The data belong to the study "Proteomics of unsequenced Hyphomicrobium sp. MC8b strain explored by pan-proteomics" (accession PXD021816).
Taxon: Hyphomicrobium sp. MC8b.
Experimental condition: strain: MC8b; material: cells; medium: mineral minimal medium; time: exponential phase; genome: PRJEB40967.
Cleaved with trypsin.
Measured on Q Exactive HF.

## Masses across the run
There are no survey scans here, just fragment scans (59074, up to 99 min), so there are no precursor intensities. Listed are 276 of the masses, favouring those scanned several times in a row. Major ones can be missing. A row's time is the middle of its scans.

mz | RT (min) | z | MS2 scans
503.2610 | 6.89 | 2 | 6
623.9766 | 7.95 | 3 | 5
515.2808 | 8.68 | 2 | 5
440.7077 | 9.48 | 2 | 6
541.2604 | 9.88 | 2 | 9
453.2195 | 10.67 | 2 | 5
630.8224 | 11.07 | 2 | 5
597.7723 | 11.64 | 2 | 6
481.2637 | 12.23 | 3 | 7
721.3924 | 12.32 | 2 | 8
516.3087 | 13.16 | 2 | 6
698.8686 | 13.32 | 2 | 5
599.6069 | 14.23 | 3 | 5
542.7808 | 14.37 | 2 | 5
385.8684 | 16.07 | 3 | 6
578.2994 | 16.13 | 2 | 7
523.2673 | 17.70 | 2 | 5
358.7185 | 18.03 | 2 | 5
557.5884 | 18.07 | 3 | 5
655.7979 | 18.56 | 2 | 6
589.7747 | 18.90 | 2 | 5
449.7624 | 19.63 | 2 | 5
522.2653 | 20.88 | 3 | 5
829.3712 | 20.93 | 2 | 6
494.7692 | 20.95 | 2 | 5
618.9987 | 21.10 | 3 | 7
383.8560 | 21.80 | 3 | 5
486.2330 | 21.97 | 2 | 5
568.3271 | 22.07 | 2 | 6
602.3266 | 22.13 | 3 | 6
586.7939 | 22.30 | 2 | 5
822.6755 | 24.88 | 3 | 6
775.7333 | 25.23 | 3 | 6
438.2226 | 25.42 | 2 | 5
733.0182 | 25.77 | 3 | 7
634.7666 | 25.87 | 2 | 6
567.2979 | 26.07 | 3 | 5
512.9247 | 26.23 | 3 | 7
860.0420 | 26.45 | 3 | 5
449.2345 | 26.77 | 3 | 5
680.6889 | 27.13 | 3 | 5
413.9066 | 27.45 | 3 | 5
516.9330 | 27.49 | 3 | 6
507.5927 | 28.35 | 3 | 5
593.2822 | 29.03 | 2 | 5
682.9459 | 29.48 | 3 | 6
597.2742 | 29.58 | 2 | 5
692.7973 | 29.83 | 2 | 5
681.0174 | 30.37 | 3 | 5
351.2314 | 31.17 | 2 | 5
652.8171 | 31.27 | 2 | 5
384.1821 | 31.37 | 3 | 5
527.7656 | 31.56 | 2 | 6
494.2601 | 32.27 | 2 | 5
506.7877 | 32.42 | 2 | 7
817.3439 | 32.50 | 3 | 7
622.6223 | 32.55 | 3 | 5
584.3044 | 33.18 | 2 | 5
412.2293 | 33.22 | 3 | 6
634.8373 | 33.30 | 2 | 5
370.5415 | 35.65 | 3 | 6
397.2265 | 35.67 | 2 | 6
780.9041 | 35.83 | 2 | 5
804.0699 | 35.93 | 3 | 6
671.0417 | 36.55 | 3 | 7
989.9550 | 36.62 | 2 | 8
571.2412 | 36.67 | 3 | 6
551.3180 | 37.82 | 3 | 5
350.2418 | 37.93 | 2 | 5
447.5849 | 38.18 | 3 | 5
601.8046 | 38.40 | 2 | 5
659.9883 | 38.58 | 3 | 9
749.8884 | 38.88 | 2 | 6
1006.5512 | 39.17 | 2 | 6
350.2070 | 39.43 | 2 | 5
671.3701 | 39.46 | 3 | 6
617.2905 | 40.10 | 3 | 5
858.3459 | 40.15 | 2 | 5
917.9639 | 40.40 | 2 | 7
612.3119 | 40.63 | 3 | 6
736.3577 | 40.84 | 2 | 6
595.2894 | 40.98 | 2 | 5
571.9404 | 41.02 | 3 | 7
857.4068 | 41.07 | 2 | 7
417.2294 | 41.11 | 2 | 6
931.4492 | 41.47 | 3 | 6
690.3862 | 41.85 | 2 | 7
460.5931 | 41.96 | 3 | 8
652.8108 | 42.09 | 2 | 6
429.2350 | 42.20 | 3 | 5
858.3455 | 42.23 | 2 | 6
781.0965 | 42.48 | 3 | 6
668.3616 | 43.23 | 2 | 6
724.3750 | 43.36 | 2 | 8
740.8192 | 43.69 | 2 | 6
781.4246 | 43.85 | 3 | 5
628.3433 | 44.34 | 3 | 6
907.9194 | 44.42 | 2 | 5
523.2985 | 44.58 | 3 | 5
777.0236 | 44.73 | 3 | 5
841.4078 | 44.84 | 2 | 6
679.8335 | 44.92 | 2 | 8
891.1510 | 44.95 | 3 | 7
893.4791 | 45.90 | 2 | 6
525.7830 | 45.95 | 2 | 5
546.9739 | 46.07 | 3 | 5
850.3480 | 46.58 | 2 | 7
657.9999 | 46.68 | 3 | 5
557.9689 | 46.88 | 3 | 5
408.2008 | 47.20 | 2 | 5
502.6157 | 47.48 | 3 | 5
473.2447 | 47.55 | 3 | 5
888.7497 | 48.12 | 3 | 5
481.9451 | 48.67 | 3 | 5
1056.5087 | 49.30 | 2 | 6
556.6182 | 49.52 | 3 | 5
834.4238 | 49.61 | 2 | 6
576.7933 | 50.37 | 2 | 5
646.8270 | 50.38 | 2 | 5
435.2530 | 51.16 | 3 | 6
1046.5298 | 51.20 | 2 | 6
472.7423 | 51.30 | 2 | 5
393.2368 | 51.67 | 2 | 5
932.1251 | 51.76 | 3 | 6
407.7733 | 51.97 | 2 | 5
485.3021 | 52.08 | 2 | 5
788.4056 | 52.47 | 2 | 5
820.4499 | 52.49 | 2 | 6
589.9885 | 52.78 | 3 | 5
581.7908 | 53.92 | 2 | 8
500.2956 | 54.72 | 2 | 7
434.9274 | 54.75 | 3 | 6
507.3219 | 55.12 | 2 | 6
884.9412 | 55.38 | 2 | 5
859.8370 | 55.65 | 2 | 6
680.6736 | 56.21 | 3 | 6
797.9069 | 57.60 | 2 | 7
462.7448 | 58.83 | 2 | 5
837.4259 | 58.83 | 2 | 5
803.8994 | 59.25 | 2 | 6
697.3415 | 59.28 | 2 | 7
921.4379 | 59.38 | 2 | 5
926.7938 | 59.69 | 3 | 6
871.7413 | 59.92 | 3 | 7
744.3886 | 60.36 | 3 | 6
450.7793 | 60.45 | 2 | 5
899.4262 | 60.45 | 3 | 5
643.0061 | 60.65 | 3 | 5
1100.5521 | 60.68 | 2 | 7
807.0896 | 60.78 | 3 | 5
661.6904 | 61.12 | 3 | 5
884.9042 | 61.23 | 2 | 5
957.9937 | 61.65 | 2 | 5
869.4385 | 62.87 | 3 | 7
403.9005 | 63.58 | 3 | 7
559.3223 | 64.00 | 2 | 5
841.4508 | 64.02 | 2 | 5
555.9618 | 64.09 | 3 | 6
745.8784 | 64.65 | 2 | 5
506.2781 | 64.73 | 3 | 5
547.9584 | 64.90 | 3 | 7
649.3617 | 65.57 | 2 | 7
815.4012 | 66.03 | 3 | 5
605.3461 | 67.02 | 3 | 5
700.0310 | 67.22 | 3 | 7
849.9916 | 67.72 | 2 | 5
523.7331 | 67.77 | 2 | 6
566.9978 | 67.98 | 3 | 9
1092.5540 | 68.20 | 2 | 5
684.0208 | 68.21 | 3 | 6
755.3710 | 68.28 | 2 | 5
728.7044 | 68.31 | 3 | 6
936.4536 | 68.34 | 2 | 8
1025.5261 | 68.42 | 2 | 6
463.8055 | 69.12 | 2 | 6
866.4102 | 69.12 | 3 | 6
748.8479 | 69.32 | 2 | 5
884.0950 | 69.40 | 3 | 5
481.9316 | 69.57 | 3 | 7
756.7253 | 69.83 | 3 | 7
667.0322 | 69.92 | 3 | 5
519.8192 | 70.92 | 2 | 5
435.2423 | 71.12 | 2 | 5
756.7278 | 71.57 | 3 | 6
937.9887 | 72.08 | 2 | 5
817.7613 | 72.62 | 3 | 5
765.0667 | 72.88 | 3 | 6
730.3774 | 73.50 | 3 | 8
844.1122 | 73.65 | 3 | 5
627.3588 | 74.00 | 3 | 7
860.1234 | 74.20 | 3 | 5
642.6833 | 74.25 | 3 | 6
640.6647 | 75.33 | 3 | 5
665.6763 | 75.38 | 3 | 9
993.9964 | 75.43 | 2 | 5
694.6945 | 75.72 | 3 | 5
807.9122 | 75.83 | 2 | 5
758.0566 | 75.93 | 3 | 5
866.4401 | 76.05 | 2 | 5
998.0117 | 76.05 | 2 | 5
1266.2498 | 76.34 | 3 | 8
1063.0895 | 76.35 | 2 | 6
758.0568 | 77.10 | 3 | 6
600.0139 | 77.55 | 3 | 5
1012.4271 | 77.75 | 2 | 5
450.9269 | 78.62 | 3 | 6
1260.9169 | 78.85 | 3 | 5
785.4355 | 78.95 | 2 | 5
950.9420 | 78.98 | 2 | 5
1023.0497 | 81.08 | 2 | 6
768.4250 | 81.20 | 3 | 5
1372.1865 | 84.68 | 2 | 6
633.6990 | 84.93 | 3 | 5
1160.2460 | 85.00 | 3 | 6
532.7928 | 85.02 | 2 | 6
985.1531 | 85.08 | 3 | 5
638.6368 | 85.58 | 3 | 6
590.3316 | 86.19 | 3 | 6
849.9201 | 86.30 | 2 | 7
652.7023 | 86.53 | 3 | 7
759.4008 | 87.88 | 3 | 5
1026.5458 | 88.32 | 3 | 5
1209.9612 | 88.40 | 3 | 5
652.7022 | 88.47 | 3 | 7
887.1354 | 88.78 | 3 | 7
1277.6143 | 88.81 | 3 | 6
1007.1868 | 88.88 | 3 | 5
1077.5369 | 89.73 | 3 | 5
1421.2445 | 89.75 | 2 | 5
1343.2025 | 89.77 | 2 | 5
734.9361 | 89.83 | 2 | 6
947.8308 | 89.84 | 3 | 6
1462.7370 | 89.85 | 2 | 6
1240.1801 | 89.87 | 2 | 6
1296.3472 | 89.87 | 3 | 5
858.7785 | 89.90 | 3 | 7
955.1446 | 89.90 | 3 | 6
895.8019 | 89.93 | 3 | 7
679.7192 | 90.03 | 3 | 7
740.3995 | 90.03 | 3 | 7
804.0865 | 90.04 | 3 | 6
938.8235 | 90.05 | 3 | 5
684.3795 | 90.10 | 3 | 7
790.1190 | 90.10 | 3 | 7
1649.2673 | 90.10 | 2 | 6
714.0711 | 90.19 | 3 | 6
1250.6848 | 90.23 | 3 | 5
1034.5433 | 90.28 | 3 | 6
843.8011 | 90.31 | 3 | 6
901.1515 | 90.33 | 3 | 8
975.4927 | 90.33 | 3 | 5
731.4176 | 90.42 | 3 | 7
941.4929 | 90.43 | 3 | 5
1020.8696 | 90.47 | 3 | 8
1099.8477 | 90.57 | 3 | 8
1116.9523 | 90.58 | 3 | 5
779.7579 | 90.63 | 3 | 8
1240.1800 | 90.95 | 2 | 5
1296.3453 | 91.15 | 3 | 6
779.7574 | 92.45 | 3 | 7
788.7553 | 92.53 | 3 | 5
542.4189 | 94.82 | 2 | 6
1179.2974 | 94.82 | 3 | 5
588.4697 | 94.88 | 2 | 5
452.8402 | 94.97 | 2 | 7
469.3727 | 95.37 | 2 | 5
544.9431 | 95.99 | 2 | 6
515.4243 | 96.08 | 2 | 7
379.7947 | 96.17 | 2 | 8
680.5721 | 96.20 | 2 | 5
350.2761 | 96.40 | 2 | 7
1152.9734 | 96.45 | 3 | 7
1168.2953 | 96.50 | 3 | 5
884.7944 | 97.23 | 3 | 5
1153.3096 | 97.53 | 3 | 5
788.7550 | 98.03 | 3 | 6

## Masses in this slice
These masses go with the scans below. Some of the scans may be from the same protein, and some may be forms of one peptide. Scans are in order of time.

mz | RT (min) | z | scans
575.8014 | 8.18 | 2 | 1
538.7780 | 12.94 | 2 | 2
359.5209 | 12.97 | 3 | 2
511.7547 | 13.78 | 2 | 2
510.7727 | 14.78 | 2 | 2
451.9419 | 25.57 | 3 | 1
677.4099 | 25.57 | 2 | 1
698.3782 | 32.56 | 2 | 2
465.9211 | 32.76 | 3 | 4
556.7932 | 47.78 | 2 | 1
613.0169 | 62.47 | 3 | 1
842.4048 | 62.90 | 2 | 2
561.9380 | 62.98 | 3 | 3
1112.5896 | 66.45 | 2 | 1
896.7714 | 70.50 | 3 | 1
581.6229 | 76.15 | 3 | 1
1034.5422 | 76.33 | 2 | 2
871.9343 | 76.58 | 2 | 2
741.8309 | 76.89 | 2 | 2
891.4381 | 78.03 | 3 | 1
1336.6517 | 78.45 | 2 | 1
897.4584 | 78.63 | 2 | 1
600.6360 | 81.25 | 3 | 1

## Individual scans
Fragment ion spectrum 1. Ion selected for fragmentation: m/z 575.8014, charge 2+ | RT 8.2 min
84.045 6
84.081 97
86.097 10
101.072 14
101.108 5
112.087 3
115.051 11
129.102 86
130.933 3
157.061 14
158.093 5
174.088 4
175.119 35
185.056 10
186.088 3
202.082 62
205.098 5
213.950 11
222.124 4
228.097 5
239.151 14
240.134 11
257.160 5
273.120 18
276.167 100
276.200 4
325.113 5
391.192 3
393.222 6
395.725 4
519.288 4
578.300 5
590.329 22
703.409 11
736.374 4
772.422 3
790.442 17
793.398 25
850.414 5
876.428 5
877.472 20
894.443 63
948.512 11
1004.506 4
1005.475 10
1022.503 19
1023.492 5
Plausible peptides: {"KQTGGTGQFAR": 0.99}
Protein: Elongation factor G (fusA, N0B7G1, Hyphomicrobium denitrificans)
Fragment assignments:
84.045 6 immonium Q-17
84.081 97 immonium K-17
86.097 10 ?
101.072 14 immonium Q
101.108 5 a1
112.087 3 immonium R-17
115.051 11 ?
129.102 86 ?
130.933 3 ?
157.061 14 ?
158.093 5 y1-17
174.088 4 ?
175.119 35 y1
185.056 10 ?
186.088 3 ?
202.082 62 ?
205.098 5 ?
213.950 11 ?
222.124 4 ?
228.097 5 ?
239.151 14 b2-18
240.134 11 b2-17
257.160 5 b2
273.120 18 int(GGTG)
276.167 100 ?
276.200 4 ?
325.113 5 ?
391.192 3 ?
393.222 6 y3
395.725 4 ?
519.288 4 ?
578.300 5 y5
590.329 22 ?
703.409 11 ?
736.374 4 y7
772.422 3 ?
790.442 17 ?
793.398 25 y8
850.414 5 ?
876.428 5 y9-18
877.472 20 ?
894.443 63 y9
948.512 11 ?
1004.506 4 ?
1005.475 10 y10-17
1022.503 19 y10
1023.492 5 ?

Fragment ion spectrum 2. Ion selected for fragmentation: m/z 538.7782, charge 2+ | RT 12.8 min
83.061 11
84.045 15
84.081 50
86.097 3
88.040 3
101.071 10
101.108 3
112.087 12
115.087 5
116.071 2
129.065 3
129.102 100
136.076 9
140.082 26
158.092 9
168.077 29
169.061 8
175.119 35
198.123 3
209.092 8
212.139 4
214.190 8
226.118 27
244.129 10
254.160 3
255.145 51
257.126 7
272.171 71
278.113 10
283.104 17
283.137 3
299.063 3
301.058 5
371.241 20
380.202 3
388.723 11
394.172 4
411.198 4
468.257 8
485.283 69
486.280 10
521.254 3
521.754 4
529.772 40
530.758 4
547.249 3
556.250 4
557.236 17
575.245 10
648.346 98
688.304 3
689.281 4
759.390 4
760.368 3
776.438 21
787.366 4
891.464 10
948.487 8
Plausible peptides: {"QGDKYNVPR": 0.99}
Protein: Elongation factor G (fusA, N0B7G1, Hyphomicrobium denitrificans)
Fragment assignments:
83.061 11 ?
84.045 15 immonium Q-17
84.081 50 immonium K-17
86.097 3 ?
88.040 3 immonium D
101.071 10 a1
101.108 3 immonium K
112.087 12 immonium R-17
115.087 5 ?
116.071 2 ?
129.065 3 ?
129.102 100 ?
136.076 9 immonium Y
140.082 26 ?
158.092 9 a2
168.077 29 b2-18
169.061 8 b2-17
175.119 35 y1
198.123 3 ?
209.092 8 ?
212.139 4 ?
214.190 8 ?
226.118 27 ?
244.129 10 int(DK)
254.160 3 y2-18
255.145 51 y2-17
257.126 7 ?
272.171 71 y2
278.113 10 int(YN)
283.104 17 b3-18
283.137 3 ?
299.063 3 ?
301.058 5 ?
371.241 20 y3
380.202 3 ?
388.723 11 y6^2+
394.172 4 ?
411.198 4 b4-18
468.257 8 y4-17
485.283 69 y4
486.280 10 ?
521.254 3 ?
521.754 4 ?
529.772 40 precursor-18^2+
530.758 4 ?
547.249 3 ?
556.250 4 ?
557.236 17 ?
575.245 10 b5-17
648.346 98 y5
688.304 3 b6-18
689.281 4 b6-17
759.390 4 ?
760.368 3 ?
776.438 21 y6
787.366 4 b7-18
891.464 10 y7
948.487 8 y8

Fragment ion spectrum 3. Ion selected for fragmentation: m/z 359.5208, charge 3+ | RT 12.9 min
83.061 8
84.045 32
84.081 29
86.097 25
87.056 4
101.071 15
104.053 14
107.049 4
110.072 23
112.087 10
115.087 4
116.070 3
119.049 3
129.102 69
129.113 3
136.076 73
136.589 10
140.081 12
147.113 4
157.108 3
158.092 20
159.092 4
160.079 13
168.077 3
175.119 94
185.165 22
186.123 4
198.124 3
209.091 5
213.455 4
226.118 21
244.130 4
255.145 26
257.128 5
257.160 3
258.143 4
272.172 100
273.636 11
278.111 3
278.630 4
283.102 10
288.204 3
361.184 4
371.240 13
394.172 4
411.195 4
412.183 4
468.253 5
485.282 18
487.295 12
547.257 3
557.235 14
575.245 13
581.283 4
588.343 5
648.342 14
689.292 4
The same neutral mass as scan 2, at another charge and at about the same time. Shared peaks include that scan's y1, y2, y3, y4 and y5.
Plausible peptides: {"QGDKYNVPR": 0.99}
Protein: Elongation factor G (fusA, N0B7G1, Hyphomicrobium denitrificans)
Fragment assignments:
83.061 8 ?
84.045 32 immonium Q-17
84.081 29 immonium K-17
86.097 25 ?
87.056 4 immonium N
101.071 15 a1
104.053 14 ?
107.049 4 ?
110.072 23 ?
112.087 10 immonium R-17
115.087 4 ?
116.070 3 ?
119.049 3 ?
129.102 69 ?
129.113 3 immonium R
136.076 73 immonium Y
136.589 10 y2^2+
140.081 12 ?
147.113 4 ?
157.108 3 y1-18
158.092 20 a2
159.092 4 ?
160.079 13 ?
168.077 3 b2-18
175.119 94 y1
185.165 22 ?
186.123 4 y3^2+
198.124 3 ?
209.091 5 ?
213.455 4 ?
226.118 21 ?
244.130 4 int(DK)
255.145 26 y2-17
257.128 5 ?
257.160 3 ?
258.143 4 ?
272.172 100 y2
273.636 11 ?
278.111 3 int(YN)
278.630 4 ?
283.102 10 b3-18
288.204 3 ?
361.184 4 ?
371.240 13 y3
394.172 4 ?
411.195 4 b4-18
412.183 4 b4-17
468.253 5 y4-17
485.282 18 y4
487.295 12 ?
547.257 3 ?
557.235 14 ?
575.245 13 b5-17
581.283 4 ?
588.343 5 ?
648.342 14 y5
689.292 4 b6-17

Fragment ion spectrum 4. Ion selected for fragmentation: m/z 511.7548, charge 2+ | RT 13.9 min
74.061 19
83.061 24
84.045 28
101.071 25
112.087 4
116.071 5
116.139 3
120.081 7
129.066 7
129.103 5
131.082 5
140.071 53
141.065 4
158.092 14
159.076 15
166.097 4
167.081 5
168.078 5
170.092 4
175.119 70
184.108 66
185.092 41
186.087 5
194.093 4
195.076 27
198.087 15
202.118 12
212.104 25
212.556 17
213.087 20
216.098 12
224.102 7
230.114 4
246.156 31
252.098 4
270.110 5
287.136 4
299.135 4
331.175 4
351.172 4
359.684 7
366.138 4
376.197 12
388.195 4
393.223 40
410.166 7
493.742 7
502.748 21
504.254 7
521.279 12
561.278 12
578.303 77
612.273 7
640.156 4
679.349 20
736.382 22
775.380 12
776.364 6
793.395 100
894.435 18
Relative to scan 1, the neutral mass is about 128.09 Da lighter. The peaks in common include scan 1's y1, y3, y5, y7, y8 and y9.
Plausible peptides: {"QTGGTGQFAR": 0.99}
Protein: Elongation factor G (fusA, N0B7G1, Hyphomicrobium denitrificans)
Fragment assignments:
74.061 19 immonium T
83.061 24 ?
84.045 28 immonium Q-17
101.071 25 a1
112.087 4 immonium R-17
116.071 5 ?
116.139 3 ?
120.081 7 immonium F
129.066 7 ?
129.103 5 ?
131.082 5 int(TG-28)
140.071 53 ?
141.065 4 int(TG-18)
158.092 14 y1-17
159.076 15 int(TG)
166.097 4 ?
167.081 5 ?
168.078 5 ?
170.092 4 ?
175.119 70 y1
184.108 66 ?
185.092 41 ?
186.087 5 int(GQ)
194.093 4 ?
195.076 27 ?
198.087 15 int(TGG-18)
202.118 12 a2
212.104 25 b2-18
212.556 17 ?
213.087 20 b2-17
216.098 12 int(TGG)
224.102 7 ?
230.114 4 b2
246.156 31 y2
252.098 4 ?
270.110 5 b3-17
287.136 4 b3
299.135 4 ?
331.175 4 y6-18^2+
351.172 4 ?
359.684 7 y7-18^2+
366.138 4 ?
376.197 12 y3-17
388.195 4 y8-18^2+
393.223 40 y3
410.166 7 ?
493.742 7 ?
502.748 21 precursor-18^2+
504.254 7 y4-17
521.279 12 y4
561.278 12 y5-17
578.303 77 y5
612.273 7 b7-18
640.156 4 ?
679.349 20 y6
736.382 22 y7
775.380 12 y8-18
776.364 6 y8-17
793.395 100 y8
894.435 18 y9

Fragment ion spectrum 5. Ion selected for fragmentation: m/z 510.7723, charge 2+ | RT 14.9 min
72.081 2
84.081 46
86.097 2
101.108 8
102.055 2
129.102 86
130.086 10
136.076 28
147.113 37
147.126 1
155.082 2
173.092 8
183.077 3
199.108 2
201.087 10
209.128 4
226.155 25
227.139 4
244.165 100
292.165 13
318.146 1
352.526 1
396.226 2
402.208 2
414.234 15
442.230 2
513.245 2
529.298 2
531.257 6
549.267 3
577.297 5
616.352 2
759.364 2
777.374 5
Plausible peptides: {"EAYKGIDPK": 0.90}
Protein: Elongation factor G (fusA, N0B7G1, Hyphomicrobium denitrificans)
Fragment assignments:
72.081 2 ?
84.081 46 immonium K-17
86.097 2 immonium L/I
101.108 8 immonium K
102.055 2 a1
129.102 86 y1-18
130.086 10 y1-17
136.076 28 immonium Y
147.113 37 y1
147.126 1 ?
155.082 2 ?
173.092 8 a2
183.077 3 b2-18
199.108 2 ?
201.087 10 b2
209.128 4 ?
226.155 25 y2-18
227.139 4 y2-17
244.165 100 y2
292.165 13 int(YK)
318.146 1 ?
352.526 1 ?
396.226 2 ?
402.208 2 ?
414.234 15 int(KGID)
442.230 2 ?
513.245 2 ?
529.298 2 y5
531.257 6 b5-18
549.267 3 b5
577.297 5 ?
616.352 2 ?
759.364 2 b7-18
777.374 5 b7

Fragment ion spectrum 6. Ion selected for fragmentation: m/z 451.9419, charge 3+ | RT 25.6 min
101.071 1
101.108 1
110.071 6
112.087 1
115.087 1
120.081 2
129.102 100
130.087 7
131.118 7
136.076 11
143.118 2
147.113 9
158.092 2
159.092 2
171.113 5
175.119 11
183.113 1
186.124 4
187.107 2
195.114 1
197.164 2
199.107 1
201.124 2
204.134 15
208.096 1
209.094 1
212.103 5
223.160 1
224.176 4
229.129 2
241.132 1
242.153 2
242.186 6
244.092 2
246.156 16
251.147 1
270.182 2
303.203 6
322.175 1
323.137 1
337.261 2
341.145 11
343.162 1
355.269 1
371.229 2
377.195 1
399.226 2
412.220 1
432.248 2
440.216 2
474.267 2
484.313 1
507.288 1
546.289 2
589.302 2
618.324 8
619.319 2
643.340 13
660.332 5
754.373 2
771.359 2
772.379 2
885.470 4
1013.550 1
Plausible peptides: {"VKLKLEPNEVGK": 0.99}
Protein: Elongation factor G (fusA, N0B7G1, Hyphomicrobium denitrificans)
Fragment assignments:
101.071 1 ?
101.108 1 immonium K
110.071 6 ?
112.087 1 ?
115.087 1 ?
120.081 2 ?
129.102 100 y1-18
130.087 7 y1-17
131.118 7 ?
136.076 11 ?
143.118 2 ?
147.113 9 y1
158.092 2 ?
159.092 2 ?
171.113 5 ?
175.119 11 ?
183.113 1 ?
186.124 4 y2-18
187.107 2 y2-17
195.114 1 ?
197.164 2 ?
199.107 1 ?
201.124 2 ?
204.134 15 y2
208.096 1 ?
209.094 1 ?
212.103 5 ?
223.160 1 ?
224.176 4 ?
229.129 2 ?
241.132 1 ?
242.153 2 ?
242.186 6 ?
244.092 2 ?
246.156 16 ?
251.147 1 ?
270.182 2 ?
303.203 6 y3
322.175 1 y6^2+
323.137 1 int(EPN-18)
337.261 2 ?
341.145 11 int(EPN)
343.162 1 int(NEV)
355.269 1 int(LKL)
371.229 2 int(KLE)
377.195 1 ?
399.226 2 ?
412.220 1 ?
432.248 2 y4
440.216 2 int(PNEV)
474.267 2 ?
484.313 1 int(LKLE)
507.288 1 y9^2+
546.289 2 y5
589.302 2 ?
618.324 8 ?
619.319 2 ?
643.340 13 y6
660.332 5 ?
754.373 2 y7-18
771.359 2 ?
772.379 2 y7
885.470 4 y8
1013.550 1 y9

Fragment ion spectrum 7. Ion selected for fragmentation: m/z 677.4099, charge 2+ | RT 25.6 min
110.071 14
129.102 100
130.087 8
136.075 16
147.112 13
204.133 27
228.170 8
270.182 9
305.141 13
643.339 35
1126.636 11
Same neutral mass as scan 6, in a different charge state and at about the same time. Shared peaks include that scan's y1, y2 and y6.
Plausible peptides: {"VKLKLEPNEVGK": 0.90}
Protein: Elongation factor G (fusA, N0B7G1, Hyphomicrobium denitrificans)
Fragment assignments:
110.071 14 ?
129.102 100 y1-18
130.087 8 y1-17
136.075 16 ?
147.112 13 y1
204.133 27 y2
228.170 8 b2
270.182 9 ?
305.141 13 ?
643.339 35 y6
1126.636 11 y10

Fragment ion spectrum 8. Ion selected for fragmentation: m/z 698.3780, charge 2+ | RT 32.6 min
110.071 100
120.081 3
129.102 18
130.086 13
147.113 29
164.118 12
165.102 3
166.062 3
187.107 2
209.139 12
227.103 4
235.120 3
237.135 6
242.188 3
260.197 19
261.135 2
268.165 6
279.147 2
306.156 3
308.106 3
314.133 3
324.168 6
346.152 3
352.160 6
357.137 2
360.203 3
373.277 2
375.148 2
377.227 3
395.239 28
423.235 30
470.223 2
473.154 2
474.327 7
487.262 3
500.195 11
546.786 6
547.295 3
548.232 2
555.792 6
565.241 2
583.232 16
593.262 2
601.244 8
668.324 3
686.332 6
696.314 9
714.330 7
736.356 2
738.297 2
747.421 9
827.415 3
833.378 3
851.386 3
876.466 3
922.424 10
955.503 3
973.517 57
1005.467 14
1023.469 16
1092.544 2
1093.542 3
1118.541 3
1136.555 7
Plausible peptides: {"VSVHPESGETILK": 0.99}
Protein: Elongation factor G (fusA, N0B7G1, Hyphomicrobium denitrificans)
Fragment assignments:
110.071 100 immonium H
120.081 3 ?
129.102 18 y1-18
130.086 13 y1-17
147.113 29 y1
164.118 12 ?
165.102 3 ?
166.062 3 ?
187.107 2 b2
209.139 12 int(VH-28)
227.103 4 int(PE)
235.120 3 int(HP)
237.135 6 int(VH)
242.188 3 ?
260.197 19 y2
261.135 2 ?
268.165 6 b3-18
279.147 2 ?
306.156 3 int(SVH-18)
308.106 3 ?
314.133 3 int(PES)
324.168 6 int(SVH)
346.152 3 ?
352.160 6 ?
357.137 2 ?
360.203 3 ?
373.277 2 y3
375.148 2 int(SGET)
377.227 3 ?
395.239 28 a4
423.235 30 b4
470.223 2 ?
473.154 2 ?
474.327 7 y4
487.262 3 y9^2+
500.195 11 int(PESGE)
546.786 6 y10-18^2+
547.295 3 ?
548.232 2 ?
555.792 6 y10^2+
565.241 2 ?
583.232 16 ?
593.262 2 ?
601.244 8 int(PESGET)
668.324 3 ?
686.332 6 ?
696.314 9 ?
714.330 7 ?
736.356 2 b7
738.297 2 ?
747.421 9 y7
827.415 3 ?
833.378 3 ?
851.386 3 ?
876.466 3 y8
922.424 10 b9
955.503 3 y9-18
973.517 57 y9
1005.467 14 b10-18
1023.469 16 b10
1092.544 2 ?
1093.542 3 y10-17
1118.541 3 b11-18
1136.555 7 b11

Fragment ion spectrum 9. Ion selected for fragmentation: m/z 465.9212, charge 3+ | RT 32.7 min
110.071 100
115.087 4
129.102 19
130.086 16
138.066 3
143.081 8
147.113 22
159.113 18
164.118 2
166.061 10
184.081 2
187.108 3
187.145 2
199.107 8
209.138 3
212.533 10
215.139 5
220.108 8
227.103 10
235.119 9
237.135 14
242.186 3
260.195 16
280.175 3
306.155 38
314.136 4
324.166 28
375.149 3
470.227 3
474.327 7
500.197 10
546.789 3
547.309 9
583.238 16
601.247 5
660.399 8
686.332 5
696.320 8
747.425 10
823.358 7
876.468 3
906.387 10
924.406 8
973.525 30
Same neutral mass as scan 8, at another charge and at about the same time. Shared peaks include that scan's b2, y1, y2, y4, y7, y8 and y9.
Plausible peptides: {"VSVHPESGETILK": 0.98}
Protein: Elongation factor G (fusA, N0B7G1, Hyphomicrobium denitrificans)
Fragment assignments:
110.071 100 immonium H
115.087 4 ?
129.102 19 y1-18
130.086 16 y1-17
138.066 3 ?
143.081 8 ?
147.113 22 y1
159.113 18 a2
164.118 2 ?
166.061 10 ?
184.081 2 ?
187.108 3 b2
187.145 2 y3^2+
199.107 8 int(PE-28)
209.138 3 int(VH-28)
212.533 10 ?
215.139 5 int(TI)
220.108 8 ?
227.103 10 int(PE)
235.119 9 int(HP)
237.135 14 int(VH)
242.186 3 y2-18
260.195 16 y2
280.175 3 ?
306.155 38 int(SVH-18)
314.136 4 int(PES)
324.166 28 int(SVH)
375.149 3 int(SGET)
470.227 3 ?
474.327 7 y4
500.197 10 int(PESGE)
546.789 3 y10-18^2+
547.309 9 ?
583.238 16 ?
601.247 5 int(PESGET)
660.399 8 y6
686.332 5 ?
696.320 8 ?
747.425 10 y7
823.358 7 ?
876.468 3 y8
906.387 10 ?
924.406 8 ?
973.525 30 y9

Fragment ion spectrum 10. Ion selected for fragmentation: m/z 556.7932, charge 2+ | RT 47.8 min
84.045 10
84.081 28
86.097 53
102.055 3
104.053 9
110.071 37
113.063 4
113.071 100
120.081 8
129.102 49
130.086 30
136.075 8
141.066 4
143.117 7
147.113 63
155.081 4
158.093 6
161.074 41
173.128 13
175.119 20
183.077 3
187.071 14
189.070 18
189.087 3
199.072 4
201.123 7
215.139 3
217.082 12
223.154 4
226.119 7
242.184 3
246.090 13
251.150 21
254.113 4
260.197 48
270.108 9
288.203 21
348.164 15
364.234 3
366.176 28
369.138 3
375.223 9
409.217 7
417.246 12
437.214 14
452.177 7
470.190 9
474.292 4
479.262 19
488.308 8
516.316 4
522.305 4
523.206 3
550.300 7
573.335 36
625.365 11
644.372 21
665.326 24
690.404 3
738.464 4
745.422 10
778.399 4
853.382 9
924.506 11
Plausible peptides: {"GMGELHLDIK": 0.99}
Protein: Elongation factor G (fusA, N0B7G1, Hyphomicrobium denitrificans)
Fragment assignments:
84.045 10 immonium E-18
84.081 28 immonium K-17
86.097 53 immonium L/I
102.055 3 immonium E
104.053 9 immonium M
110.071 37 immonium H
113.063 4 ?
113.071 100 ?
120.081 8 ?
129.102 49 y1-18
130.086 30 y1-17
136.075 8 ?
141.066 4 ?
143.117 7 ?
147.113 63 y1
155.081 4 ?
158.093 6 ?
161.074 41 a2
173.128 13 ?
175.119 20 ?
183.077 3 ?
187.071 14 ?
189.070 18 b2
189.087 3 ?
199.072 4 ?
201.123 7 ?
215.139 3 ?
217.082 12 ?
223.154 4 ?
226.119 7 ?
242.184 3 y2-18
246.090 13 b3
251.150 21 ?
254.113 4 ?
260.197 48 y2
270.108 9 ?
288.203 21 ?
348.164 15 ?
364.234 3 int(LHL)
366.176 28 int(HLD)
369.138 3 ?
375.223 9 y3
409.217 7 ?
417.246 12 ?
437.214 14 int(GELH)
452.177 7 ?
470.190 9 ?
474.292 4 ?
479.262 19 int(LHLD)
488.308 8 y4
516.316 4 ?
522.305 4 ?
523.206 3 ?
550.300 7 ?
573.335 36 ?
625.365 11 y5
644.372 21 ?
665.326 24 ?
690.404 3 ?
738.464 4 ?
745.422 10 ?
778.399 4 ?
853.382 9 b8
924.506 11 y8

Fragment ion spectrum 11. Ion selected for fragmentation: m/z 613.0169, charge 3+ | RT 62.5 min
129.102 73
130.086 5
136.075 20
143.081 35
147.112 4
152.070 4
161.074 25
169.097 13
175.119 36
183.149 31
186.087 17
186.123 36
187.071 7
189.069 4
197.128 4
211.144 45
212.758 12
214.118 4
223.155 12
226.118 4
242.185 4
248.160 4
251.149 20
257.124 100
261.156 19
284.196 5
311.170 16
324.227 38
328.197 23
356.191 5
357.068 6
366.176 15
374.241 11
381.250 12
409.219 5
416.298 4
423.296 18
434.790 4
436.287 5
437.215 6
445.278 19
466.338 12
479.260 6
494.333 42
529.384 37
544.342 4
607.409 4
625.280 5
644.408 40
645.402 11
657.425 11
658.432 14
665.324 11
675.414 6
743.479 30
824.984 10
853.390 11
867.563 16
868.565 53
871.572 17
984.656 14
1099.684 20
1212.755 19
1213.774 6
Against scan 10, this peptide measures about 724.46 Da heavier. Shared peaks include scan 10's b2 and b8. Shifted by that mass: scan 10's y1 to 871.572 (y7 here), y2 to 984.656 (y8 here), y3 to 1099.684 (y9 here), y4 to 1212.755 (y10 here).
Plausible peptides: {"GMGELHLDIKVDILKR": 0.99}
Protein: Elongation factor G (fusA, N0B7G1, Hyphomicrobium denitrificans)
Fragment assignments:
129.102 73 ?
130.086 5 ?
136.075 20 ?
143.081 35 ?
147.112 4 ?
152.070 4 ?
161.074 25 a2
169.097 13 ?
175.119 36 y1
183.149 31 ?
186.087 17 ?
186.123 36 ?
187.071 7 ?
189.069 4 b2
197.128 4 ?
211.144 45 ?
212.758 12 ?
214.118 4 ?
223.155 12 ?
226.118 4 ?
242.185 4 ?
248.160 4 ?
251.149 20 ?
257.124 100 ?
261.156 19 ?
284.196 5 ?
311.170 16 ?
324.227 38 ?
328.197 23 ?
356.191 5 ?
357.068 6 ?
366.176 15 int(HLD)
374.241 11 ?
381.250 12 ?
409.219 5 ?
416.298 4 y3
423.296 18 ?
434.790 4 ?
436.287 5 y7^2+
437.215 6 int(GELH)
445.278 19 ?
466.338 12 ?
479.260 6 int(LHLD)
494.333 42 ?
529.384 37 y4
544.342 4 ?
607.409 4 ?
625.280 5 b6
644.408 40 y5
645.402 11 ?
657.425 11 ?
658.432 14 ?
665.324 11 ?
675.414 6 y11^2+
743.479 30 y6
824.984 10 y14^2+
853.390 11 b8
867.563 16 ?
868.565 53 ?
871.572 17 y7
984.656 14 y8
1099.684 20 y9
1212.755 19 y10
1213.774 6 ?

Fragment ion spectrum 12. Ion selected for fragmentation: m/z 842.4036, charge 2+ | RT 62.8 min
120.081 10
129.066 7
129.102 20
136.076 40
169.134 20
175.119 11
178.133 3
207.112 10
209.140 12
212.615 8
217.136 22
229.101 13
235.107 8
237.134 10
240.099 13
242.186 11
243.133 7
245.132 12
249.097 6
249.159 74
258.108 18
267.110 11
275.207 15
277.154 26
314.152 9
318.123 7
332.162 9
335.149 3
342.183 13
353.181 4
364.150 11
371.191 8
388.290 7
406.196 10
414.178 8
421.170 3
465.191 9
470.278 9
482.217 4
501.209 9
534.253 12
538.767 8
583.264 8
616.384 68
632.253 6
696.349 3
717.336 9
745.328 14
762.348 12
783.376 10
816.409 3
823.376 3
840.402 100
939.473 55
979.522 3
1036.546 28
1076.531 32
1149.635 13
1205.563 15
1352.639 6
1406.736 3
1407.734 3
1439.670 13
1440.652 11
Plausible peptides: {"IMSFEHVGSITFC[Carbamidomethyl]R": 0.99}
Protein: Elongation factor G (fusA, N0B7G1, Hyphomicrobium denitrificans)
Fragment assignments:
120.081 10 immonium F
129.066 7 ?
129.102 20 ?
136.076 40 ?
169.134 20 ?
175.119 11 y1
178.133 3 ?
207.112 10 ?
209.140 12 ?
212.615 8 ?
217.136 22 a2
229.101 13 ?
235.107 8 ?
237.134 10 ?
240.099 13 ?
242.186 11 ?
243.133 7 ?
245.132 12 b2
249.097 6 ?
249.159 74 ?
258.108 18 ?
267.110 11 ?
275.207 15 ?
277.154 26 ?
314.152 9 b3-18
318.123 7 y2-17
332.162 9 b3
335.149 3 y2
342.183 13 ?
353.181 4 ?
364.150 11 int(SFE)
371.191 8 ?
388.290 7 ?
406.196 10 ?
414.178 8 int(FEH)
421.170 3 ?
465.191 9 y3-17
470.278 9 ?
482.217 4 y3
501.209 9 int(SFEH)
534.253 12 ?
538.767 8 y9^2+
583.264 8 y4
616.384 68 ?
632.253 6 ?
696.349 3 y5
717.336 9 a6
745.328 14 b6
762.348 12 ?
783.376 10 y6
816.409 3 ?
823.376 3 y7-17
840.402 100 y7
939.473 55 y8
979.522 3 ?
1036.546 28 ?
1076.531 32 y9
1149.635 13 ?
1205.563 15 y10
1352.639 6 y11
1406.736 3 ?
1407.734 3 ?
1439.670 13 y12
1440.652 11 ?
Further peaks fit a co-eluting peptide: YIEQIGTFDPMLKK (2+), giving 275.207 -> y2, 277.154 -> b2, 388.290 -> y3, 406.196 -> b3, 534.253 -> b4, 616.384 -> y5, 979.522 -> y8, 1036.546 -> y9, 1149.635 -> y10, 1406.736 -> y12

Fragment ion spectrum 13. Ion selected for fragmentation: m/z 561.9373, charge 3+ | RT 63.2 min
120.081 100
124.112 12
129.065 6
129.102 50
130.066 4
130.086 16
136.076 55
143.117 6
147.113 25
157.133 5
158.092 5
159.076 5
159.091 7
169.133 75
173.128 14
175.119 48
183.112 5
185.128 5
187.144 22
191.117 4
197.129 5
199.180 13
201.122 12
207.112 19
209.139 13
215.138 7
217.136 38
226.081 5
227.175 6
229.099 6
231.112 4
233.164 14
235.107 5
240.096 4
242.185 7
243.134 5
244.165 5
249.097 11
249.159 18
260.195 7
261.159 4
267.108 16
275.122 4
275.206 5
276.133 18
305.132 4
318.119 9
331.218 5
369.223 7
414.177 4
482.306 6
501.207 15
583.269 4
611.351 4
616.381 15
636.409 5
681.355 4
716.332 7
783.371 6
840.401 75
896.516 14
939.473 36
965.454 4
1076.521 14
Same neutral mass as scan 12, in a different charge state and at about the same time. Shared peaks include scan 12's y1, y4, y6, y7, y8 and y9.
Plausible peptides: {"IMSFEHVGSITFC[Carbamidomethyl]R": 0.90}
Protein: Elongation factor G (fusA, N0B7G1, Hyphomicrobium denitrificans)
Fragment assignments:
120.081 100 immonium F
124.112 12 ?
129.065 6 ?
129.102 50 ?
130.066 4 ?
130.086 16 ?
136.076 55 ?
143.117 6 ?
147.113 25 ?
157.133 5 ?
158.092 5 y1-17
159.076 5 ?
159.091 7 ?
169.133 75 ?
173.128 14 ?
175.119 48 y1
183.112 5 ?
185.128 5 ?
187.144 22 ?
191.117 4 ?
197.129 5 ?
199.180 13 ?
201.122 12 ?
207.112 19 ?
209.139 13 ?
215.138 7 ?
217.136 38 a2
226.081 5 ?
227.175 6 ?
229.099 6 ?
231.112 4 ?
233.164 14 ?
235.107 5 ?
240.096 4 ?
242.185 7 ?
243.134 5 ?
244.165 5 ?
249.097 11 ?
249.159 18 ?
260.195 7 ?
261.159 4 ?
267.108 16 ?
275.122 4 ?
275.206 5 ?
276.133 18 ?
305.132 4 ?
318.119 9 y2-17
331.218 5 ?
369.223 7 ?
414.177 4 int(FEH)
482.306 6 ?
501.207 15 int(SFEH)
583.269 4 y4
611.351 4 ?
616.381 15 ?
636.409 5 ?
681.355 4 ?
716.332 7 ?
783.371 6 y6
840.401 75 y7
896.516 14 ?
939.473 36 y8
965.454 4 ?
1076.521 14 y9

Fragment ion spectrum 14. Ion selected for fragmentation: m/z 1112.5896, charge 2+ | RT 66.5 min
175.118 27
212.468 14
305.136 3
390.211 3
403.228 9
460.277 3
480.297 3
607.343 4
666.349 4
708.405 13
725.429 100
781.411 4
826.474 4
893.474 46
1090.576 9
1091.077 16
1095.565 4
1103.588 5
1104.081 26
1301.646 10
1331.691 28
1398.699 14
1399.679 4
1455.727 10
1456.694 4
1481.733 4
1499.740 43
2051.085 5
Plausible peptides: {"RLNIIDTPGHVDFTIEVER": 0.90}
Protein: Elongation factor G (fusA, N0B7G1, Hyphomicrobium denitrificans)
Fragment assignments:
175.118 27 y1
212.468 14 ?
305.136 3 ?
390.211 3 ?
403.228 9 y3
460.277 3 ?
480.297 3 b4-17
607.343 4 ?
666.349 4 b12^2+
708.405 13 b6-17
725.429 100 b6
781.411 4 b14-18^2+
826.474 4 b7
893.474 46 y7
1090.576 9 ?
1091.077 16 ?
1095.565 4 ?
1103.588 5 precursor-18^2+
1104.081 26 precursor-17^2+
1301.646 10 y11
1331.691 28 b12
1398.699 14 y12
1399.679 4 ?
1455.727 10 ?
1456.694 4 ?
1481.733 4 y13-18
1499.740 43 y13
2051.085 5 ?

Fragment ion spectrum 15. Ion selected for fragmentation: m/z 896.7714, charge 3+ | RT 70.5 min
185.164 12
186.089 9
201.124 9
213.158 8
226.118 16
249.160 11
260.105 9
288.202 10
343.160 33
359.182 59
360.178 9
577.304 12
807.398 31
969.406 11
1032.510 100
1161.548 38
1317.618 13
Plausible peptides: {"VLDGAVC[Carbamidomethyl]VLDSNQGVEPQTETVW[Oxidation]R": 0.35, "another sequence or form": 0.65}
Protein: Elongation factor G (fusA, N0B7G1, Hyphomicrobium denitrificans), if the peptide is right
Fragment assignments:
185.164 12 a2
186.089 9 ?
201.124 9 int(TV)
213.158 8 b2
226.118 16 int(PQ)
249.160 11 ?
260.105 9 int(VC[Carbamidomethyl])
288.202 10 ?
343.160 33 int(DGAV)
359.182 59 y2-18
360.178 9 ?
577.304 12 y4
807.398 31 y6
969.406 11 ?
1032.510 100 y8
1161.548 38 y9
1317.618 13 y11

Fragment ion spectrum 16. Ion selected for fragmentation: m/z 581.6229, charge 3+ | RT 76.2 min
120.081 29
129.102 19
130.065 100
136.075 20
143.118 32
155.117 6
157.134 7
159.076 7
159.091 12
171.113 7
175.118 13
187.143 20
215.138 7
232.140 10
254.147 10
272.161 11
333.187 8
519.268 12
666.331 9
Plausible peptides: {"GITITSAATTC[Carbamidomethyl]FWTGR": 0.90}
Protein: Elongation factor G (fusA, N0B7G1, Hyphomicrobium denitrificans)
Fragment assignments:
120.081 29 immonium F
129.102 19 ?
130.065 100 ?
136.075 20 ?
143.118 32 a2
155.117 6 ?
157.134 7 ?
159.076 7 int(SA)
159.091 12 immonium W
171.113 7 b2
175.118 13 y1
187.143 20 int(IT-28)
215.138 7 int(IT)
232.140 10 y2
254.147 10 b3-18
272.161 11 b3
333.187 8 y3
519.268 12 y4
666.331 9 y5

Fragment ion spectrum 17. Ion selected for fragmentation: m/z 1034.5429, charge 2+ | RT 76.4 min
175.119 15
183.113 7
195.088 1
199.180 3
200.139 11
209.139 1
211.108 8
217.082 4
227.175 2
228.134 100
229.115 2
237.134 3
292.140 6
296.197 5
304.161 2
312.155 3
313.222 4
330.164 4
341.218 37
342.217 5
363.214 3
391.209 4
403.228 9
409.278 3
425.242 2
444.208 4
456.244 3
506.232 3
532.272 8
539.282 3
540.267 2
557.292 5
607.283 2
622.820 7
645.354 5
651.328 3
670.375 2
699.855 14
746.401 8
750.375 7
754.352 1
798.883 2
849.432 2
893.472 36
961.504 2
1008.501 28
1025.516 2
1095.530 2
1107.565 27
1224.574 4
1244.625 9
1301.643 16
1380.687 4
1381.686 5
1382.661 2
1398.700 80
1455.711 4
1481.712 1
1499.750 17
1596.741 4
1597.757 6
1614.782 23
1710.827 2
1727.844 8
Against scan 14, this peptide measures about 156.09 Da lighter. The peaks in common include that scan's y1, y3, y7, y11, y12 and y13. Shifted by that mass: that scan's b7 to 670.375 (b6 here).
Plausible peptides: {"LNIIDTPGHVDFTIEVER": 0.99}
Protein: Elongation factor G (fusA, N0B7G1, Hyphomicrobium denitrificans)
Fragment assignments:
175.119 15 y1
183.113 7 ?
195.088 1 int(GH)
199.180 3 int(II-28)
200.139 11 a2
209.139 1 int(HV-28)
211.108 8 b2-17
217.082 4 int(DT)
227.175 2 int(II)
228.134 100 b2
229.115 2 ?
237.134 3 int(HV)
292.140 6 int(PGH)
296.197 5 ?
304.161 2 y2
312.155 3 int(IDT-18)
313.222 4 a3
330.164 4 int(IDT)
341.218 37 b3
342.217 5 ?
363.214 3 ?
391.209 4 int(PGHV)
403.228 9 y3
409.278 3 ?
425.242 2 ?
444.208 4 ?
456.244 3 int(NIID)
506.232 3 int(PGHVD)
532.272 8 y4
539.282 3 ?
540.267 2 ?
557.292 5 ?
607.283 2 ?
622.820 7 y10^2+
645.354 5 y5
651.328 3 y11^2+
670.375 2 b6
699.855 14 y12^2+
746.401 8 y6
750.375 7 y13^2+
754.352 1 ?
798.883 2 y14-18^2+
849.432 2 ?
893.472 36 y7
961.504 2 b9
1008.501 28 y8
1025.516 2 precursor-18^2+
1095.530 2 ?
1107.565 27 y9
1224.574 4 ?
1244.625 9 y10
1301.643 16 y11
1380.687 4 y12-18
1381.686 5 y12-17
1382.661 2 ?
1398.700 80 y12
1455.711 4 ?
1481.712 1 ?
1499.750 17 y13
1596.741 4 y14-18
1597.757 6 y14-17
1614.782 23 y14
1710.827 2 y15-17
1727.844 8 y15

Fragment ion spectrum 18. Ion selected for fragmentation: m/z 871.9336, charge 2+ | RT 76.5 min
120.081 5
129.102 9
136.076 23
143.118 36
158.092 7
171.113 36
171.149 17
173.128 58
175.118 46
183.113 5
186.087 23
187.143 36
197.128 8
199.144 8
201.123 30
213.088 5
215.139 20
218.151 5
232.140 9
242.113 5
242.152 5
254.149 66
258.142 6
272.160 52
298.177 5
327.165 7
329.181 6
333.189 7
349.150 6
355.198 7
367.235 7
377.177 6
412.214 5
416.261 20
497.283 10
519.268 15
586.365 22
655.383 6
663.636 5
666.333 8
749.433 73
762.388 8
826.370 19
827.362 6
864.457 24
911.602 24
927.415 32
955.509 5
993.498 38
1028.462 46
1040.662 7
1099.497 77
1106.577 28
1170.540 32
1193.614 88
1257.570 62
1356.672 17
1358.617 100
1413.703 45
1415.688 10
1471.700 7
Same neutral mass as scan 16, at another charge and at about the same time. The peaks in common include that scan's b2, b3, y1, y2, y3, y4 and y5.
Plausible peptides: {"GITITSAATTC[Carbamidomethyl]FWTGR": 0.99}
Protein: Elongation factor G (fusA, N0B7G1, Hyphomicrobium denitrificans)
Fragment assignments:
120.081 5 immonium F
129.102 9 ?
136.076 23 ?
143.118 36 a2
158.092 7 y1-17
171.113 36 b2
171.149 17 ?
173.128 58 ?
175.118 46 y1
183.113 5 ?
186.087 23 ?
187.143 36 int(IT-28)
197.128 8 int(IT-18)
199.144 8 ?
201.123 30 ?
213.088 5 ?
215.139 20 int(IT)
218.151 5 ?
232.140 9 y2
242.113 5 ?
242.152 5 ?
254.149 66 b3-18
258.142 6 ?
272.160 52 b3
298.177 5 ?
327.165 7 ?
329.181 6 ?
333.189 7 y3
349.150 6 ?
355.198 7 ?
367.235 7 b4-18
377.177 6 ?
412.214 5 ?
416.261 20 ?
497.283 10 ?
519.268 15 y4
586.365 22 ?
655.383 6 ?
663.636 5 ?
666.333 8 y5
749.433 73 ?
762.388 8 ?
826.370 19 y6
827.362 6 ?
864.457 24 ?
911.602 24 ?
927.415 32 y7
955.509 5 ?
993.498 38 ?
1028.462 46 y8
1040.662 7 ?
1099.497 77 y9
1106.577 28 ?
1170.540 32 y10
1193.614 88 ?
1257.570 62 y11
1356.672 17 ?
1358.617 100 y12
1413.703 45 ?
1415.688 10 ?
1471.700 7 y13

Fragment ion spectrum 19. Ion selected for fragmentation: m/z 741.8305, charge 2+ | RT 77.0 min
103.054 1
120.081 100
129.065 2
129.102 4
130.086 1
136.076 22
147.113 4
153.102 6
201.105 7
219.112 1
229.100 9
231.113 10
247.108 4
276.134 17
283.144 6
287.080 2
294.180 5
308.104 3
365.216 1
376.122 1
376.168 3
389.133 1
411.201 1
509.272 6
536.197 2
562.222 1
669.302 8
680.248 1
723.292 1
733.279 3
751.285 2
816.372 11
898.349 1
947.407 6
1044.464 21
Plausible peptides: {"GAFYPMFC[Carbamidomethyl]GSAFK": 0.99}
Protein: Elongation factor G (fusA, N0B7G1, Hyphomicrobium denitrificans)
Fragment assignments:
103.054 1 ?
120.081 100 immonium F
129.065 2 b2
129.102 4 y1-18
130.086 1 y1-17
136.076 22 immonium Y
147.113 4 y1
153.102 6 ?
201.105 7 int(PM-28)
219.112 1 int(AF)
229.100 9 int(PM)
231.113 10 ?
247.108 4 ?
276.134 17 b3
283.144 6 ?
287.080 2 ?
294.180 5 y2
308.104 3 int(FC[Carbamidomethyl])
365.216 1 y3
376.122 1 ?
376.168 3 int(PMF)
389.133 1 ?
411.201 1 ?
509.272 6 y5
536.197 2 int(PMFC[Carbamidomethyl])
562.222 1 ?
669.302 8 y6
680.248 1 int(PMFC[Carbamidomethyl]GS)
723.292 1 ?
733.279 3 ?
751.285 2 ?
816.372 11 y7
898.349 1 ?
947.407 6 y8
1044.464 21 y9

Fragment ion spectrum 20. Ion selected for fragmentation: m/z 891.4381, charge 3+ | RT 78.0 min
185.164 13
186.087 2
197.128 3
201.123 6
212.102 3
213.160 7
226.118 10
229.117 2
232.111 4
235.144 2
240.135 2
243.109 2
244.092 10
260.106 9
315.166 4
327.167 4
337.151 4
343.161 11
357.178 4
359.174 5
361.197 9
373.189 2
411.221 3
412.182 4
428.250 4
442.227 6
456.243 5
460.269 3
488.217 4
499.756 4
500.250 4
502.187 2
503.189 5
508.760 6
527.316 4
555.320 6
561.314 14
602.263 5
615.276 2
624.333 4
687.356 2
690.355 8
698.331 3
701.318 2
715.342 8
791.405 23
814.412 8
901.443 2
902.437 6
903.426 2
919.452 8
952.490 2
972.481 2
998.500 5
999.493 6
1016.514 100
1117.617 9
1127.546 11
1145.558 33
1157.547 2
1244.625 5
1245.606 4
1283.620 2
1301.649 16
Plausible peptides: {"VLDGAVC[Carbamidomethyl]VLDSNQGVEPQTETVWR": 0.99}
Protein: Elongation factor G (fusA, N0B7G1, Hyphomicrobium denitrificans)
Fragment assignments:
185.164 13 a2
186.087 2 int(QG)
197.128 3 ?
201.123 6 int(TV)
212.102 3 ?
213.160 7 b2
226.118 10 int(PQ)
229.117 2 int(LD)
232.111 4 int(VC[Carbamidomethyl]-28)
235.144 2 ?
240.135 2 ?
243.109 2 int(NQ)
244.092 10 int(DGA)
260.106 9 int(VC[Carbamidomethyl])
315.166 4 ?
327.167 4 int(PQT)
337.151 4 ?
343.161 11 int(DGAV)
357.178 4 int(LDGA)
359.174 5 int(VC[Carbamidomethyl]V)
361.197 9 y2
373.189 2 int(C[Carbamidomethyl]VL)
411.221 3 ?
412.182 4 ?
428.250 4 a5
442.227 6 ?
456.243 5 b5
460.269 3 y3
488.217 4 int(C[Carbamidomethyl]VLD)
499.756 4 y8-18^2+
500.250 4 y8-17^2+
502.187 2 ?
503.189 5 ?
508.760 6 y8^2+
527.316 4 a6
555.320 6 b6
561.314 14 y4
602.263 5 ?
615.276 2 ?
624.333 4 ?
687.356 2 ?
690.355 8 y5
698.331 3 ?
701.318 2 ?
715.342 8 b7
791.405 23 y6
814.412 8 b8
901.443 2 y7-18
902.437 6 y7-17
903.426 2 ?
919.452 8 y7
952.490 2 ?
972.481 2 ?
998.500 5 y8-18
999.493 6 y8-17
1016.514 100 y8
1117.617 9 ?
1127.546 11 y9-18
1145.558 33 y9
1157.547 2 ?
1244.625 5 y10
1245.606 4 ?
1283.620 2 y11-18
1301.649 16 y11

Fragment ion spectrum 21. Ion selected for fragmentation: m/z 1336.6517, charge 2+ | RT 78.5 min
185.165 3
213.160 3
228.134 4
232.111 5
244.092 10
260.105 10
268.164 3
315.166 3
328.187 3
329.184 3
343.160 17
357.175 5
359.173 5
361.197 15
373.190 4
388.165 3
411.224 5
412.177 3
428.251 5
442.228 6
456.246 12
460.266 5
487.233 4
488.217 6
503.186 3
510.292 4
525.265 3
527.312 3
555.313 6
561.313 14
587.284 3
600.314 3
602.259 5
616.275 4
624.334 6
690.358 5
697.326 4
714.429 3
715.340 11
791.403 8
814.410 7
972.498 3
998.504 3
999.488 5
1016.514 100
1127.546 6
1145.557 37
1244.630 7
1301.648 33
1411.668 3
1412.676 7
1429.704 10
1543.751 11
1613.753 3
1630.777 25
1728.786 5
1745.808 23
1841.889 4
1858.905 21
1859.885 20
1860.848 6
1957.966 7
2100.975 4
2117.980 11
Same neutral mass as scan 20, at another charge and at about the same time. The peaks in common include that scan's y3, y4, y5, y6, y8, y9, y10 and y11.
Plausible peptides: {"VLDGAVC[Carbamidomethyl]VLDSNQGVEPQTETVWR": 0.99}
Protein: Elongation factor G (fusA, N0B7G1, Hyphomicrobium denitrificans)
Fragment assignments:
185.165 3 a2
213.160 3 b2
228.134 4 int(GAV)
232.111 5 int(VC[Carbamidomethyl]-28)
244.092 10 int(DGA)
260.105 10 int(VC[Carbamidomethyl])
268.164 3 ?
315.166 3 ?
328.187 3 b3
329.184 3 ?
343.160 17 int(DGAV)
357.175 5 int(LDGA)
359.173 5 int(VC[Carbamidomethyl]V)
361.197 15 y2
373.190 4 int(C[Carbamidomethyl]VL)
388.165 3 int(GAVC[Carbamidomethyl])
411.224 5 ?
412.177 3 ?
428.251 5 a5
442.228 6 ?
456.246 12 b5
460.266 5 y3
487.233 4 ?
488.217 6 int(C[Carbamidomethyl]VLD)
503.186 3 ?
510.292 4 ?
525.265 3 ?
527.312 3 ?
555.313 6 b6
561.313 14 y4
587.284 3 ?
600.314 3 ?
602.259 5 ?
616.275 4 ?
624.334 6 ?
690.358 5 y5
697.326 4 b7-18
714.429 3 ?
715.340 11 b7
791.403 8 y6
814.410 7 b8
972.498 3 ?
998.504 3 y8-18
999.488 5 y8-17
1016.514 100 y8
1127.546 6 y9-18
1145.557 37 y9
1244.630 7 y10
1301.648 33 y11
1411.668 3 ?
1412.676 7 y12-17
1429.704 10 y12
1543.751 11 y13
1613.753 3 y14-17
1630.777 25 y14
1728.786 5 y15-17
1745.808 23 y15
1841.889 4 ?
1858.905 21 y16
1859.885 20 ?
1860.848 6 ?
1957.966 7 y17
2100.975 4 y18-17
2117.980 11 y18

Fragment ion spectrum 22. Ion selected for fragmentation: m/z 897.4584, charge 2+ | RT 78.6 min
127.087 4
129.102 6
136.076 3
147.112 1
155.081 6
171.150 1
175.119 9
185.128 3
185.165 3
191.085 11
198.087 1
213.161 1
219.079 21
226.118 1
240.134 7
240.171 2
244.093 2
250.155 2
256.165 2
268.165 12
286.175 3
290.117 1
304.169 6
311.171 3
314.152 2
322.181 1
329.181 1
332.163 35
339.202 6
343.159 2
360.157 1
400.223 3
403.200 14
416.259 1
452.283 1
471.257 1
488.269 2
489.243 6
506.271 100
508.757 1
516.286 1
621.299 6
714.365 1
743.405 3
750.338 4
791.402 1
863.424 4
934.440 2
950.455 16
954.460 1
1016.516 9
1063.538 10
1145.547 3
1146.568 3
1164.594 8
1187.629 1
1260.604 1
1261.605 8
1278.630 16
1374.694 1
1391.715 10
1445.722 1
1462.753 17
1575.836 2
Plausible peptides: {"M[Oxidation]AIALNTLSLEDPSFR": 0.99}
Protein: Elongation factor G (fusA, N0B7G1, Hyphomicrobium denitrificans)
Fragment assignments:
127.087 4 ?
129.102 6 ?
136.076 3 ?
147.112 1 ?
155.081 6 b2-64
171.150 1 ?
175.119 9 y1
185.128 3 int(AI)
185.165 3 ?
191.085 11 a2
198.087 1 ?
213.161 1 ?
219.079 21 b2
226.118 1 ?
240.134 7 ?
240.171 2 ?
244.093 2 ?
250.155 2 ?
256.165 2 int(AIA)
268.165 12 b3-64
286.175 3 ?
290.117 1 ?
304.169 6 a3
311.171 3 int(LNT-18)
314.152 2 b3-18
322.181 1 ?
329.181 1 int(LNT)
332.163 35 b3
339.202 6 b4-64
343.159 2 ?
360.157 1 ?
400.223 3 ?
403.200 14 b4
416.259 1 ?
452.283 1 b5-64
471.257 1 ?
488.269 2 ?
489.243 6 y4-17
506.271 100 y4
508.757 1 ?
516.286 1 b5
621.299 6 y5
714.365 1 ?
743.405 3 ?
750.338 4 y6
791.402 1 ?
863.424 4 y7
934.440 2 ?
950.455 16 y8
954.460 1 ?
1016.516 9 ?
1063.538 10 y9
1145.547 3 ?
1146.568 3 y10-18
1164.594 8 y10
1187.629 1 ?
1260.604 1 ?
1261.605 8 y11-17
1278.630 16 y11
1374.694 1 y12-17
1391.715 10 y12
1445.722 1 y13-17
1462.753 17 y13
1575.836 2 y14

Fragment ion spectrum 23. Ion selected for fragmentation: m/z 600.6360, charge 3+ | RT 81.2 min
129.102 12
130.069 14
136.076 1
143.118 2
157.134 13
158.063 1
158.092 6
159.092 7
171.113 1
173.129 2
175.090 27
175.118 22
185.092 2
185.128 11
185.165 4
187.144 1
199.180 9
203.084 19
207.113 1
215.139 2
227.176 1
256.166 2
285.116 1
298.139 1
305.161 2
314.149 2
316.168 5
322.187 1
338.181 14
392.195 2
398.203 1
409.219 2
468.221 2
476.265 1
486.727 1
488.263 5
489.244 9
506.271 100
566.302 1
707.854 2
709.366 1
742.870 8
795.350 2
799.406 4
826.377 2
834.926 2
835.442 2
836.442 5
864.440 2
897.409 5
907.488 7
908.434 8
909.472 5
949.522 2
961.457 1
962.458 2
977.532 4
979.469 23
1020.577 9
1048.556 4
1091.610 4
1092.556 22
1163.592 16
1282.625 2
Plausible peptides: {"MAIALNTLSLEDPSFR with a sodium ion in place of a proton (+21.982 Da); the site is not settled": 0.90}
Protein: Elongation factor G (fusA, N0B7G1, Hyphomicrobium denitrificans)
Fragment assignments:
129.102 12 ?
130.069 14 ?
136.076 1 ?
143.118 2 ?
157.134 13 int(AI-28)
158.063 1 ?
158.092 6 y1-17
159.092 7 ?
171.113 1 ?
173.129 2 ?
175.090 27 a2
175.118 22 y1
185.092 2 int(PS)
185.128 11 int(AI)
185.165 4 ?
187.144 1 int(TL-28)
199.180 9 ?
203.084 19 b2
207.113 1 ?
215.139 2 int(TL)
227.176 1 ?
256.166 2 int(AIA)
285.116 1 ?
298.139 1 ?
305.161 2 y2-17
314.149 2 ?
316.168 5 b3
322.187 1 y2
338.181 14 ?
392.195 2 y3-17
398.203 1 ?
409.219 2 y3
468.221 2 ?
476.265 1 ?
486.727 1 y8^2+
488.263 5 y4-18
489.244 9 y4-17
506.271 100 y4
566.302 1 ?
707.854 2 ?
709.366 1 ?
742.870 8 y13^2+
795.350 2 ?
799.406 4 y14^2+
826.377 2 ?
834.926 2 y15^2+
835.442 2 ?
836.442 5 ?
864.440 2 ?
897.409 5 ?
907.488 7 ?
908.434 8 ?
909.472 5 ?
949.522 2 ?
961.457 1 ?
962.458 2 ?
977.532 4 ?
979.469 23 ?
1020.577 9 ?
1048.556 4 ?
1091.610 4 ?
1092.556 22 ?
1163.592 16 ?
1282.625 2 ?

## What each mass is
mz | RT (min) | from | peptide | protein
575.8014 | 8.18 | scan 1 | KQTGGTGQFAR | fusA
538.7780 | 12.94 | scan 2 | QGDKYNVPR | fusA
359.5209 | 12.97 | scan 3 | QGDKYNVPR | fusA
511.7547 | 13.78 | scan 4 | QTGGTGQFAR | fusA
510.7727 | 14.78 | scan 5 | EAYKGIDPK | fusA
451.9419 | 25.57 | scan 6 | VKLKLEPNEVGK | fusA
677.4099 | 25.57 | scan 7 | VKLKLEPNEVGK | fusA
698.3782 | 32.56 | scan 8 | VSVHPESGETILK | fusA
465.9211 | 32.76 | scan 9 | VSVHPESGETILK | fusA
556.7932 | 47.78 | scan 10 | GMGELHLDIK | fusA
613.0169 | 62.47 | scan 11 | GMGELHLDIKVDILKR | fusA
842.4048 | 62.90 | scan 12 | IMSFEHVGSITFC[Carbamidomethyl]R | fusA
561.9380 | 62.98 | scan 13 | IMSFEHVGSITFC[Carbamidomethyl]R | fusA
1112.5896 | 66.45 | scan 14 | RLNIIDTPGHVDFTIEVER | fusA
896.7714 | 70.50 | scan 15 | VLDGAVC[Carbamidomethyl]VLDSNQGVEPQTETVW[Oxidation]R (only a guess) | fusA, if the peptide is right
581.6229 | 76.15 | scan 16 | GITITSAATTC[Carbamidomethyl]FWTGR | fusA
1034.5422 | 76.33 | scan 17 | LNIIDTPGHVDFTIEVER | fusA
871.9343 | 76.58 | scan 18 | GITITSAATTC[Carbamidomethyl]FWTGR | fusA
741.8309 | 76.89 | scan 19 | GAFYPMFC[Carbamidomethyl]GSAFK | fusA
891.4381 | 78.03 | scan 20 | VLDGAVC[Carbamidomethyl]VLDSNQGVEPQTETVWR | fusA
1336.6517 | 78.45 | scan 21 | VLDGAVC[Carbamidomethyl]VLDSNQGVEPQTETVWR | fusA
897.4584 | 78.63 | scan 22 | M[Oxidation]AIALNTLSLEDPSFR | fusA
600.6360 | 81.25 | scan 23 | MAIALNTLSLEDPSFR + a sodium ion in place of a proton (+21.982 Da) (site open) | fusA

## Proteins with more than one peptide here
- Scans 1, 2, 3, 4, 5, 6, 7, 8, 9, 10, 11, 12, 13, 14, 16, 17, 18, 19, 20, 21, 22 and 23: 15 peptides of Elongation factor G (fusA, N0B7G1, Hyphomicrobium denitrificans). These scans cover residues 60-75, 81-99, 103-135, 257-269, 291-299, 321-334, 428-472 and 503-525 of its 696 residues. Scan 15 may belong here too.